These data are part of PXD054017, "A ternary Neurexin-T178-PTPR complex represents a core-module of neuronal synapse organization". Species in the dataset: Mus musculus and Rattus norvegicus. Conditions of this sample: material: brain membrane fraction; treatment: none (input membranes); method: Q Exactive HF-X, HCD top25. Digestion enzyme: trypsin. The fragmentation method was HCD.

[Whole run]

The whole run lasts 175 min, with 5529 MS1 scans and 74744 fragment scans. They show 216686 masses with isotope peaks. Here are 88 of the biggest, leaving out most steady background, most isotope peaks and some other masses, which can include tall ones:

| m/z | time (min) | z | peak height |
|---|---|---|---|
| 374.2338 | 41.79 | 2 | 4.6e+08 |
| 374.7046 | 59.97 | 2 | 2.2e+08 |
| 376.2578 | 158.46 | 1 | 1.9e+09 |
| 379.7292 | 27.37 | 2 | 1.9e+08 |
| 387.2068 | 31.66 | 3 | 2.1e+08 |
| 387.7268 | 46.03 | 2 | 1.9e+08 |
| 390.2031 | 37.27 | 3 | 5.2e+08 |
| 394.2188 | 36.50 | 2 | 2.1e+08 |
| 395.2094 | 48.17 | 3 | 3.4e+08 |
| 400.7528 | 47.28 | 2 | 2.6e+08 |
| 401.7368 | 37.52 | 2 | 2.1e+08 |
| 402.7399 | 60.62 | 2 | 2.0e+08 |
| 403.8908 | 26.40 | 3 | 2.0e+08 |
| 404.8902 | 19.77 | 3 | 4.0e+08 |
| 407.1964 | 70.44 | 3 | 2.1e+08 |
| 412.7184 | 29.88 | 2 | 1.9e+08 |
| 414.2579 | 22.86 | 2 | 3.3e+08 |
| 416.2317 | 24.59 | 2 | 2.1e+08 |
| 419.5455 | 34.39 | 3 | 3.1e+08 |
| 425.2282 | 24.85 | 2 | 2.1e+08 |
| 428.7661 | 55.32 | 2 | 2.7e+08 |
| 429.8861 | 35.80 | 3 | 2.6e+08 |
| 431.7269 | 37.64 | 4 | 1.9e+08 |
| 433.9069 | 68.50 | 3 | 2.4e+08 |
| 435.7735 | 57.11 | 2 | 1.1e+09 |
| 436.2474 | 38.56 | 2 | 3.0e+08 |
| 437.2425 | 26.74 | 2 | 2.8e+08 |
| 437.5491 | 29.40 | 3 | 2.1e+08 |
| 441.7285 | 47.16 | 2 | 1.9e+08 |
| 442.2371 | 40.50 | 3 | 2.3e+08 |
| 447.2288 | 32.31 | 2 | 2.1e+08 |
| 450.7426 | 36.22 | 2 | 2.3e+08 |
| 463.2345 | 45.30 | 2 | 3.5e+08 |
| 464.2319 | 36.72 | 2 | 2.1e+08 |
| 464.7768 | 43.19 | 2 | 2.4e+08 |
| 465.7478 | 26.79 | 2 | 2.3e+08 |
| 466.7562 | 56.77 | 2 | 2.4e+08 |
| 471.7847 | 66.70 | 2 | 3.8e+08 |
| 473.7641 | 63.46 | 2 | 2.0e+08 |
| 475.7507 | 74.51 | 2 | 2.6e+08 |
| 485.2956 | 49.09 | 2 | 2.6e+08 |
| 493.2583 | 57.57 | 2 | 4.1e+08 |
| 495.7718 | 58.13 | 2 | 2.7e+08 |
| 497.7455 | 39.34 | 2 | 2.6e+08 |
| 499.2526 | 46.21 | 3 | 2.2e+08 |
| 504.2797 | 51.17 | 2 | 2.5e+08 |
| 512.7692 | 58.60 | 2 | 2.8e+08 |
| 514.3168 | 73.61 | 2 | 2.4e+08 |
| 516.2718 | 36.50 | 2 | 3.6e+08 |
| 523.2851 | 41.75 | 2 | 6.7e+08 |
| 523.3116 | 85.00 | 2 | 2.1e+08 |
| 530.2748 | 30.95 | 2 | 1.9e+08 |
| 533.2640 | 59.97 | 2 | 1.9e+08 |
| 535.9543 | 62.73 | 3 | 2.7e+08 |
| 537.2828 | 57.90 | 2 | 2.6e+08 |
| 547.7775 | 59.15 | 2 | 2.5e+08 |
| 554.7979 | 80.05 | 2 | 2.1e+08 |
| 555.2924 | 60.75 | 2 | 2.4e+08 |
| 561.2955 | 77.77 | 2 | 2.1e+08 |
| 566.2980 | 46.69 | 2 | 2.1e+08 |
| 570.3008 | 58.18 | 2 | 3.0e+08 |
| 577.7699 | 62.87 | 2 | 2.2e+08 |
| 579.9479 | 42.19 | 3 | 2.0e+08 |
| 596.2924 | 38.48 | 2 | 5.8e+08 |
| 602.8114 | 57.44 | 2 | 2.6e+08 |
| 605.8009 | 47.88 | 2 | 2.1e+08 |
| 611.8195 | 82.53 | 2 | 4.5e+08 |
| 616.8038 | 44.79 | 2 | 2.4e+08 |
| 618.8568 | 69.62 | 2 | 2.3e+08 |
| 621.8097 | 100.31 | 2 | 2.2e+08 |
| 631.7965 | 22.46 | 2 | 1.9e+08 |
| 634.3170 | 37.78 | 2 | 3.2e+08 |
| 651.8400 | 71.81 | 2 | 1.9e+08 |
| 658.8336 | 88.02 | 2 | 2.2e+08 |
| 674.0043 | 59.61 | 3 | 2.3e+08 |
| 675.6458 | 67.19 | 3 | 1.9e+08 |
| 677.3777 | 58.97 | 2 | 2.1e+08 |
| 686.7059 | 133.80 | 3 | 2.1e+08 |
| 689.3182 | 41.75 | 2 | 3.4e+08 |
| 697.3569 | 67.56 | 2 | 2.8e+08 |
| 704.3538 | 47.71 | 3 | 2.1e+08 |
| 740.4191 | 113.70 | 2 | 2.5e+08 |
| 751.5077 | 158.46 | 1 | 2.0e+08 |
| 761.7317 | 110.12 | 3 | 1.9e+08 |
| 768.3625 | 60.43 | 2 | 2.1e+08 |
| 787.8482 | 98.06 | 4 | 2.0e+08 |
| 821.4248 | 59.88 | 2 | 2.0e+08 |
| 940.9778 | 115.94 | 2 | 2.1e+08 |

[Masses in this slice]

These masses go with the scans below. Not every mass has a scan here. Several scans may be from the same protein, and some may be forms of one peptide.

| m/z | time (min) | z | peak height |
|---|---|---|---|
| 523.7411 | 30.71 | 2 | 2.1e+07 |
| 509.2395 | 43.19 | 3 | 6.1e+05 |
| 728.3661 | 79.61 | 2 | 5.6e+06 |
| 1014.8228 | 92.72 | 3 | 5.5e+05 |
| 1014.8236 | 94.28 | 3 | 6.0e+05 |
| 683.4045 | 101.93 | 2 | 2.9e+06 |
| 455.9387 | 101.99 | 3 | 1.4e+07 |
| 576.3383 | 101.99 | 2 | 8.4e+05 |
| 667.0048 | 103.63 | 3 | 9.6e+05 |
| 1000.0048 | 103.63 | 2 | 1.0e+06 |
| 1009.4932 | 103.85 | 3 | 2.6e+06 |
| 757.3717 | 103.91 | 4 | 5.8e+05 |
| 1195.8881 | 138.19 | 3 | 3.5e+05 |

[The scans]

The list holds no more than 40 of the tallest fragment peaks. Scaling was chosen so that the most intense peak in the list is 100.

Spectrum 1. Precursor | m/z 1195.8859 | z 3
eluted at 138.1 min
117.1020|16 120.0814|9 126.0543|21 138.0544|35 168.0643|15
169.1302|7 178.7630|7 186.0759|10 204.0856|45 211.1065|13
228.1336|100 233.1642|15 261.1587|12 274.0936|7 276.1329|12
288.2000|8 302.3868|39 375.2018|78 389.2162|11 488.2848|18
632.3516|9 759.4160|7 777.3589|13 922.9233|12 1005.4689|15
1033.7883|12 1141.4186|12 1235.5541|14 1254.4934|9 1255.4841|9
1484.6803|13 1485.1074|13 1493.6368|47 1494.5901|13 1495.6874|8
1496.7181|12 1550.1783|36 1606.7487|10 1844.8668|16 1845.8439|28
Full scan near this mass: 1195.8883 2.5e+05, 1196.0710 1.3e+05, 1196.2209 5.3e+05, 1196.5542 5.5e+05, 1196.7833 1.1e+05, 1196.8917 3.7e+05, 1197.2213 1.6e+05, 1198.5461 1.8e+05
Peptide: VQFILGTEDDDEEHLPHDLFTELDE[+14.0157]IC[+57.0215]WR
ID confidence: 0.40
From: Sodium-driven chloride bicarbonate exchanger (Slc4a10, Q5DTL9), if the peptide is right
What each peak is: 777.3589 [y5]; 1005.4689 [y7]; 1235.5541 [y9]; 1495.6874 [y11]; 1844.8668 [y14]; 922.9233 [y14²⁺]; 228.1336 [b2]; 375.2018 [b3]; 488.2848 [b4]; 759.4160 [b7]; 1484.6803 [y24-NH3²⁺]; 211.1065 [b2-NH3]; 233.1642 [int FI-CO]; 261.1587 [int FI]; 276.1329 [int QF]; 389.2162 [int QFI]; 120.0814 [immonium F]; 1845.8439 [y14 isotope]

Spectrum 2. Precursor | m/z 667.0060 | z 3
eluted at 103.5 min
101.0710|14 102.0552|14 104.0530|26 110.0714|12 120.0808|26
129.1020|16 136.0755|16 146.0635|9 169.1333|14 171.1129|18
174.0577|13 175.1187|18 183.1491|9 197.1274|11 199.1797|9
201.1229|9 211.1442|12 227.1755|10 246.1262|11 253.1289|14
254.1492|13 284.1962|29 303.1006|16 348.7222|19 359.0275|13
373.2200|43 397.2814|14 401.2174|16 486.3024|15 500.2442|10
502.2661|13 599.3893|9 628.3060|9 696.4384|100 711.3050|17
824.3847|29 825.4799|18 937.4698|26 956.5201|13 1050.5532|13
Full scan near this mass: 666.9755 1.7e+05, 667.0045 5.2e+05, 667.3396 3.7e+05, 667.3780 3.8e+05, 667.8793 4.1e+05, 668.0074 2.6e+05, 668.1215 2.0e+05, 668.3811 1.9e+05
Peptide: [+42.0106]-MEIKDQGAQMEPLLPTR
ID confidence: 0.99
From: Sodium-driven chloride bicarbonate exchanger (Slc4a10, Q5DTL9)
What each peak is: 175.1187 [y1]; 373.2200 [y3]; 486.3024 [y4]; 599.3893 [y5]; 696.4384 [y6]; 348.7222 [y6²⁺]; 825.4799 [y7]; 956.5201 [y8]; 174.0577 [b1]; 303.1006 [b2]; 146.0635 [a1]; 183.1491 [int PL-CO]; 199.1797 [int LL-CO]; 211.1442 [int PL]; 227.1755 [int LL]; 101.0710 [immonium Q]; 102.0552 [immonium E]; 104.0530 [immonium M]

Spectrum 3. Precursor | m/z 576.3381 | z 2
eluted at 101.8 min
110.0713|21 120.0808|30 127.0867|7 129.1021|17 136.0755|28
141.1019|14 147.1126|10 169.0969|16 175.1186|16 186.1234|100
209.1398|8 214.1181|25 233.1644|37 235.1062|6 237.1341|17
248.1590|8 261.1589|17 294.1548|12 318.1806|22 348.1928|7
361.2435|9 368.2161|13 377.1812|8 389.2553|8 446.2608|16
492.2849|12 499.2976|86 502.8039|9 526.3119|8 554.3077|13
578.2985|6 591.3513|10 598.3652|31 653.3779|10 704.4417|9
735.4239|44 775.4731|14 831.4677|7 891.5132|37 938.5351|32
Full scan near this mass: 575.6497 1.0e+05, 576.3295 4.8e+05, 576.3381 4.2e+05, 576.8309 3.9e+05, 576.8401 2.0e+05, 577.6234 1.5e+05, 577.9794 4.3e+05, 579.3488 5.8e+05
Peptide: FIGVHVPLGGR
ID confidence: 0.99
From: Sodium-driven chloride bicarbonate exchanger (Slc4a10, Q5DTL9)
What each peak is: 175.1186 [y1]; 499.2976 [y5]; 598.3652 [y6]; 735.4239 [y7]; 368.2161 [y7²⁺]; 891.5132 [y9]; 446.2608 [y9²⁺]; 502.8039 [y10²⁺]; 261.1589 [b2]; 318.1806 [b3]; 554.3077 [b5]; 653.3779 [b6]; 233.1644 [a2]; 526.3119 [a5]; 209.1398 [int VH-CO]; 237.1341 [int VH]; 294.1548 [int GVH]; 110.0713 [immonium H]; 120.0808 [immonium F]

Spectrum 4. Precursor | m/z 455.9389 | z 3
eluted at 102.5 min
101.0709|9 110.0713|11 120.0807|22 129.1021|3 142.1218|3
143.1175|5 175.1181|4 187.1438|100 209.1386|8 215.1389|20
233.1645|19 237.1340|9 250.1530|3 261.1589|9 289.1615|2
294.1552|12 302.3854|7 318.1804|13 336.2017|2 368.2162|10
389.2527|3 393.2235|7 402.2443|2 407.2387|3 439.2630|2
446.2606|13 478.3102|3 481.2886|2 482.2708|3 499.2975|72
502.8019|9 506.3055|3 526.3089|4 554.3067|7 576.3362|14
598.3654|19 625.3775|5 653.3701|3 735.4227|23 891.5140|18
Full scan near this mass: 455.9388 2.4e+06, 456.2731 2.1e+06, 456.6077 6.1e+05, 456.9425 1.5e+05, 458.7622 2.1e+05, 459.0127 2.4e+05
Relative to scan 3, the neutral mass is about 214.13 Da heavier. The two peak together, so the shorter may have broken off the longer in the ion source. The peaks in common include that scan's y1, y5, y6, y7, y7²⁺, y9, y9²⁺ and y10²⁺.
Peptide: TLFIGVHVPLGGR
ID confidence: 0.99
From: Sodium-driven chloride bicarbonate exchanger (Slc4a10, Q5DTL9)
What each peak is: 175.1181 [y1]; 289.1615 [y3]; 402.2443 [y4]; 499.2975 [y5]; 250.1530 [y5²⁺]; 598.3654 [y6]; 735.4227 [y7]; 368.2162 [y7²⁺]; 891.5140 [y9]; 446.2606 [y9²⁺]; 502.8019 [y10²⁺]; 576.3362 [y11²⁺]; 215.1389 [b2]; 482.2708 [y5-NH3]; 187.1438 [a2]; 209.1386 [int VH-CO]; 233.1645 [int LF-CO]; 237.1340 [int VH]; 261.1589 [int LF]; 294.1552 [int GVH]; 318.1804 [int FIG]; 336.2017 [int VHV]; 393.2235 [int GVHV]; 407.2387 [int IGVH]; 110.0713 [immonium H]; 120.0807 [immonium F]

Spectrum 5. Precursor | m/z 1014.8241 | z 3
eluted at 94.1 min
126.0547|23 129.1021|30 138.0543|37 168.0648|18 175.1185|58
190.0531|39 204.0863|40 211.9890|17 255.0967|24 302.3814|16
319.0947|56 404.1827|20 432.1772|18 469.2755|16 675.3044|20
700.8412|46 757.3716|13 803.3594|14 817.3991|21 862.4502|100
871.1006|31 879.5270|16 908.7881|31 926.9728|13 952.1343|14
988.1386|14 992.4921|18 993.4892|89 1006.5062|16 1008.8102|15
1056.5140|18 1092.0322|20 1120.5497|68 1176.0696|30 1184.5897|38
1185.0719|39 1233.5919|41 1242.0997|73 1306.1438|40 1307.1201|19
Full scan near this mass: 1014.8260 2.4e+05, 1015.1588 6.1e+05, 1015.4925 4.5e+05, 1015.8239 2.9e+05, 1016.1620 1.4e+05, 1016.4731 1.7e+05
Peptide: [+42.0106]-M[+15.9949]EIKDQGAQMEPLLPTRNDEEAVVDR
ID confidence: 0.99
From: Sodium-driven chloride bicarbonate exchanger (Slc4a10, Q5DTL9)
What each peak is: 175.1185 [y1]; 817.3991 [y7]; 700.8412 [y12²⁺]; 757.3716 [y13²⁺]; 862.4502 [y15²⁺]; 926.9728 [y16²⁺]; 992.4921 [y17²⁺]; 1056.5140 [y18²⁺]; 1092.0322 [y19²⁺]; 1120.5497 [y20²⁺]; 1184.5897 [y21²⁺]; 1242.0997 [y22²⁺]; 1306.1438 [y23²⁺]; 871.1006 [y23³⁺]; 908.7881 [y24³⁺]; 190.0531 [b1]; 319.0947 [b2]; 432.1772 [b3]; 675.3044 [b5]; 803.3594 [b6]; 1176.0696 [y21-NH3²⁺]; 255.0967 [b2-CH4SO]; 404.1827 [a3]; 993.4892 [parent-CH4SO³⁺]; 1008.8102 [parent-H2O³⁺]; 1185.0719 [y21²⁺ isotope]

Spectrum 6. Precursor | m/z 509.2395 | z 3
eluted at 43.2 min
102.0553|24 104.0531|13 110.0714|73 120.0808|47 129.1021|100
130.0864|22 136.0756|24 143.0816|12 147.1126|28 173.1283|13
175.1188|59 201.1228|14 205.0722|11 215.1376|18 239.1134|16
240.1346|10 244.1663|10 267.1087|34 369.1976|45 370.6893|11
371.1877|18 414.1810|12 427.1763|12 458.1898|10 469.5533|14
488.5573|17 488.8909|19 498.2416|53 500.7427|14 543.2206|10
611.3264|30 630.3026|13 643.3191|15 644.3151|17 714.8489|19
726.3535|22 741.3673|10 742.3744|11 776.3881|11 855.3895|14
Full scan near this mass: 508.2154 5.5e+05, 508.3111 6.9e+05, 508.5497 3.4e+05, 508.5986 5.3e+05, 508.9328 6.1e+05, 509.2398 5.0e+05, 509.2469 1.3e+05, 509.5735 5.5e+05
Peptide: [+27.9949]-THFEKEDLEGHR
ID confidence: 0.75
Other contenders: T[+27.9949]HFEKEDLEGHR (0.10)
Too few site-determining ions to place the modification firmly.
From: Sodium-driven chloride bicarbonate exchanger (Slc4a10, Q5DTL9)
What each peak is, taking the likeliest candidate: 175.1188 [y1]; 369.1976 [y3]; 498.2416 [y4]; 611.3264 [y5]; 726.3535 [y6]; 855.3895 [y7]; 630.3026 [y10²⁺]; 267.1087 [b2]; 414.1810 [b3]; 543.2206 [b4]; 458.1898 [b7²⁺]; 102.0553 [a1]; 239.1134 [a2]; 110.0714 [immonium H]; 120.0808 [immonium F]

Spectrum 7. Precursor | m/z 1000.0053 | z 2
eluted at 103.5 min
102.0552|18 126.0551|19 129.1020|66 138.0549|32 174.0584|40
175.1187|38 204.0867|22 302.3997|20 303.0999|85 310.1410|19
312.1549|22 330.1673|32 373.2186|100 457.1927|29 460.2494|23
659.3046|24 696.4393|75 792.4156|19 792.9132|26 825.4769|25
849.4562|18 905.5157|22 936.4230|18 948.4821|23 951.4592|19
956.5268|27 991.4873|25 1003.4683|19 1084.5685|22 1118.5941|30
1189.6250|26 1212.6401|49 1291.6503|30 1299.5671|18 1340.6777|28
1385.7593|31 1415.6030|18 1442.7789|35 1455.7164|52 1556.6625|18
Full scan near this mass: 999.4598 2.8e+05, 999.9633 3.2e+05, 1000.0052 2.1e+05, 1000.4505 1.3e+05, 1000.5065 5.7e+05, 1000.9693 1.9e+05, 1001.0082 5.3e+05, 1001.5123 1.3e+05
The same neutral mass as scan 2, at another charge and at about the same time. Recurring here: scan 2's b1, b2, y1, y3, y6, y7 and y8.
Peptide: [+42.0106]-MEIKDQGAQMEPLLPTR
ID confidence: 0.99
From: Sodium-driven chloride bicarbonate exchanger (Slc4a10, Q5DTL9)
What each peak is: 175.1187 [y1]; 373.2186 [y3]; 696.4393 [y6]; 825.4769 [y7]; 956.5268 [y8]; 1084.5685 [y9]; 1212.6401 [y11]; 1340.6777 [y12]; 1455.7164 [y13]; 792.4156 [y14²⁺]; 174.0584 [b1]; 303.0999 [b2]; 659.3046 [b5]; 991.4873 [parent-NH3²⁺]; 102.0552 [immonium E]; 792.9132 [y14²⁺ isotope]

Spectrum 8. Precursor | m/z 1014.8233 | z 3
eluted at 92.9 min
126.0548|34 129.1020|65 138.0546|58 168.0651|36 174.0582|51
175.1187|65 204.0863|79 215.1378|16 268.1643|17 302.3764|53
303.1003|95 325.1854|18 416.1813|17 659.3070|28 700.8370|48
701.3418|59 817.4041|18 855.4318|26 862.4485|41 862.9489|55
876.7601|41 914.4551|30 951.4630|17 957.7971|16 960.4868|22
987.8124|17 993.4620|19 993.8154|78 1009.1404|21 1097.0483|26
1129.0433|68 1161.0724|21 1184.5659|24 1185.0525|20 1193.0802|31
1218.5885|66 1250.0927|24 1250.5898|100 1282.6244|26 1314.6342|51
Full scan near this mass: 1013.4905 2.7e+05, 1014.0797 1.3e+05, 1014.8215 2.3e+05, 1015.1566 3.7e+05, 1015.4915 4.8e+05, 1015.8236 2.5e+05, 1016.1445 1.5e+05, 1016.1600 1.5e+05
The same precursor as scan 5. A modification may sit on another residue here, which would move the fragments between the two sites. The peaks in common include scan 5's y1, y7, y12²⁺ and y15²⁺.
Peptide: [+42.0106]-MEIKDQGAQM[+15.9949]EPLLPTRNDEEAVVDR
ID confidence: 0.90
From: Sodium-driven chloride bicarbonate exchanger (Slc4a10, Q5DTL9)
What each peak is: 175.1187 [y1]; 817.4041 [y7]; 700.8370 [y12²⁺]; 862.4485 [y15²⁺]; 1250.0927 [y22²⁺]; 174.0582 [b1]; 303.1003 [b2]; 416.1813 [b3]; 659.3070 [b5]; 1184.5659 [y10-H2O]; 1009.1404 [parent-NH3³⁺]; 701.3418 [y12²⁺ isotope]; 862.9489 [y15²⁺ isotope]

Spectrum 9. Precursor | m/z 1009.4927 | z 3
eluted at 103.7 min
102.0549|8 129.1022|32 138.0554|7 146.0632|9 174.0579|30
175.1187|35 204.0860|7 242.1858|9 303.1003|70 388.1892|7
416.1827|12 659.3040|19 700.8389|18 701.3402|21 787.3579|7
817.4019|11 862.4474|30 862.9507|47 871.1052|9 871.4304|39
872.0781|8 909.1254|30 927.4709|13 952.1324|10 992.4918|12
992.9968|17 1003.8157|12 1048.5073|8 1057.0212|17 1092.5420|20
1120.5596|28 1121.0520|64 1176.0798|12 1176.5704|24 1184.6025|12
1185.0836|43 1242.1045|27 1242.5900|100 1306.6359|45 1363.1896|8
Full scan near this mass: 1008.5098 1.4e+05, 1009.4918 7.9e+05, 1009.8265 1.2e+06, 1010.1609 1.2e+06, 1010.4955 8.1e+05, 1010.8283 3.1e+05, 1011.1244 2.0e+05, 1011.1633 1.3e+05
Against scan 8, the neutral mass is about 15.99 Da lighter. Shared peaks include scan 8's b1, b2, b3, b5, y1 and y7. Moved by the same mass, divided by the ion's charge: that scan's y22²⁺ to 1242.1045.
Peptide: [+42.0106]-MEIKDQGAQMEPLLPTRNDEEAVVDR
ID confidence: 0.90
From: Sodium-driven chloride bicarbonate exchanger (Slc4a10, Q5DTL9)
What each peak is: 175.1187 [y1]; 817.4019 [y7]; 992.4918 [y17²⁺]; 1120.5596 [y20²⁺]; 1184.6025 [y21²⁺]; 1242.1045 [y22²⁺]; 871.1052 [y23³⁺]; 174.0579 [b1]; 303.1003 [b2]; 416.1827 [b3]; 659.3040 [b5]; 787.3579 [b6]; 1176.0798 [y21-NH3²⁺]; 146.0632 [a1]; 388.1892 [a3]; 1003.8157 [parent-NH3³⁺]; 102.0549 [immonium E]; 992.9968 [y17²⁺ isotope]; 1121.0520 [y20²⁺ isotope]; 1176.5704 [y21-NH3²⁺ isotope]

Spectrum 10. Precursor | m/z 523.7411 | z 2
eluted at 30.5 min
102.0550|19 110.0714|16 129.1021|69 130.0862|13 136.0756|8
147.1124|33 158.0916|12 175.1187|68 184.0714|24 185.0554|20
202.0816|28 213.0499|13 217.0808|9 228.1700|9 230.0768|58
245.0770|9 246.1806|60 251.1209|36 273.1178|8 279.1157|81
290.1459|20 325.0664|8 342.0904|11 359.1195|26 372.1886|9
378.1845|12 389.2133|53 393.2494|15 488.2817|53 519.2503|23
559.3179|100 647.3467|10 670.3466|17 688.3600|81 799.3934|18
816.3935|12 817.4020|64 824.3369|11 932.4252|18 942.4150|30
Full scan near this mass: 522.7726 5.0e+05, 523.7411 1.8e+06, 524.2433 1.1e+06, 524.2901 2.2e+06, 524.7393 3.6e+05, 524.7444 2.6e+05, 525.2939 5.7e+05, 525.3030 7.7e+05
Peptide: NDEEAVVDR
ID confidence: 0.99
From: Sodium-driven chloride bicarbonate exchanger (Slc4a10, Q5DTL9)
What each peak is: 175.1187 [y1]; 290.1459 [y2]; 389.2133 [y3]; 488.2817 [y4]; 559.3179 [y5]; 688.3600 [y6]; 817.4020 [y7]; 932.4252 [y8]; 230.0768 [b2]; 359.1195 [b3]; 158.0916 [y1-NH3]; 273.1178 [y2-NH3]; 372.1886 [y3-NH3]; 670.3466 [y6-H2O]; 799.3934 [y7-H2O]; 213.0499 [b2-NH3]; 342.0904 [b3-NH3]; 202.0816 [a2]; 217.0808 [int DE-CO]; 245.0770 [int DE]; 102.0550 [immonium E]

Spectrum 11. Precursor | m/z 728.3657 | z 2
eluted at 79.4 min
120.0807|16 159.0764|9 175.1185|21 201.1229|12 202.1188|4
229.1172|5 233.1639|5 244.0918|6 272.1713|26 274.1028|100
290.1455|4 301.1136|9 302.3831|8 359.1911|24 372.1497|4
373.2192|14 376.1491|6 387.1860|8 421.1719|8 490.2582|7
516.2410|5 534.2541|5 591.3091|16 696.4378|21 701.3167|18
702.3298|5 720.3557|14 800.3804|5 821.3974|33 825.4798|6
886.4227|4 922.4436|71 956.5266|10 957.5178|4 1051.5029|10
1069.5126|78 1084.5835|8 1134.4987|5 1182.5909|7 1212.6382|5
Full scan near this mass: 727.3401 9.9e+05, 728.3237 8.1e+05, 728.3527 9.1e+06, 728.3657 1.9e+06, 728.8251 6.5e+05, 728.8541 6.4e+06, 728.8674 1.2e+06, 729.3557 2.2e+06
Against scan 7, this peptide measures about 543.28 Da lighter. The peaks in common include scan 7's y1, y3, y6, y7, y8, y9 and y11.
Peptide: DQGAQMEPLLPTR
ID confidence: 0.99
From: Sodium-driven chloride bicarbonate exchanger (Slc4a10, Q5DTL9)
What each peak is: 175.1185 [y1]; 373.2192 [y3]; 696.4378 [y6]; 825.4798 [y7]; 956.5266 [y8]; 1084.5835 [y9]; 1212.6382 [y11]; 244.0918 [b2]; 301.1136 [b3]; 372.1497 [b4]; 957.5178 [y8 isotope]
Looks chimeric with: TGDIFTTETSIDR, 2+, precursor 728.35. Ions: 159.0764 [b2]; 274.1028 [b3]; 290.1455 [y2]; 387.1860 [b4]; 490.2582 [y4]; 534.2541 [b5]; 591.3091 [y5]; 720.3557 [y6]; 821.3974 [y7]; 922.4436 [y8]; 1069.5126 [y9]; 1182.5909 [y10]

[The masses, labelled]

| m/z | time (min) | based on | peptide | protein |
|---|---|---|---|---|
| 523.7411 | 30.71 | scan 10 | NDEEAVVDR | Slc4a10 |
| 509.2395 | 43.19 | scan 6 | [+27.9949]-THFEKEDLEGHR (site uncertain) | Slc4a10 |
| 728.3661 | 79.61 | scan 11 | DQGAQMEPLLPTR | Slc4a10 |
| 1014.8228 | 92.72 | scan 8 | [+42.0106]-MEIKDQGAQM[+15.9949]EPLLPTRNDEEAVVDR | Slc4a10 |
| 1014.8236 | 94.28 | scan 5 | [+42.0106]-M[+15.9949]EIKDQGAQMEPLLPTRNDEEAVVDR | Slc4a10 |
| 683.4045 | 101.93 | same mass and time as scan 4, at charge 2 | TLFIGVHVPLGGR | Slc4a10 |
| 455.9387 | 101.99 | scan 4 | TLFIGVHVPLGGR | Slc4a10 |
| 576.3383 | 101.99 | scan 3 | FIGVHVPLGGR | Slc4a10 |
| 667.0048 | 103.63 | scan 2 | [+42.0106]-MEIKDQGAQMEPLLPTR | Slc4a10 |
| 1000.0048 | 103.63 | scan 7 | [+42.0106]-MEIKDQGAQMEPLLPTR | Slc4a10 |
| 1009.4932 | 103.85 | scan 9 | [+42.0106]-MEIKDQGAQMEPLLPTRNDEEAVVDR | Slc4a10 |
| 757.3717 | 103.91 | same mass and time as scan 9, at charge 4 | [+42.0106]-MEIKDQGAQMEPLLPTRNDEEAVVDR | Slc4a10 |
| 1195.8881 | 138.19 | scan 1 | VQFILGTEDDDEEHLPHDLFTELDE[+14.0157]IC[+57.0215]WR (only a guess) | Slc4a10, if the peptide is right |

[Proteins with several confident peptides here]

- Scans 2, 3, 4, 5, 6, 7, 8, 9, 10 and 11: 7 peptides of Sodium-driven chloride bicarbonate exchanger (Slc4a10, Q5DTL9). These scans cover residues 1-26 and 35-59 of its 1118 residues. Scan 1 may belong here too.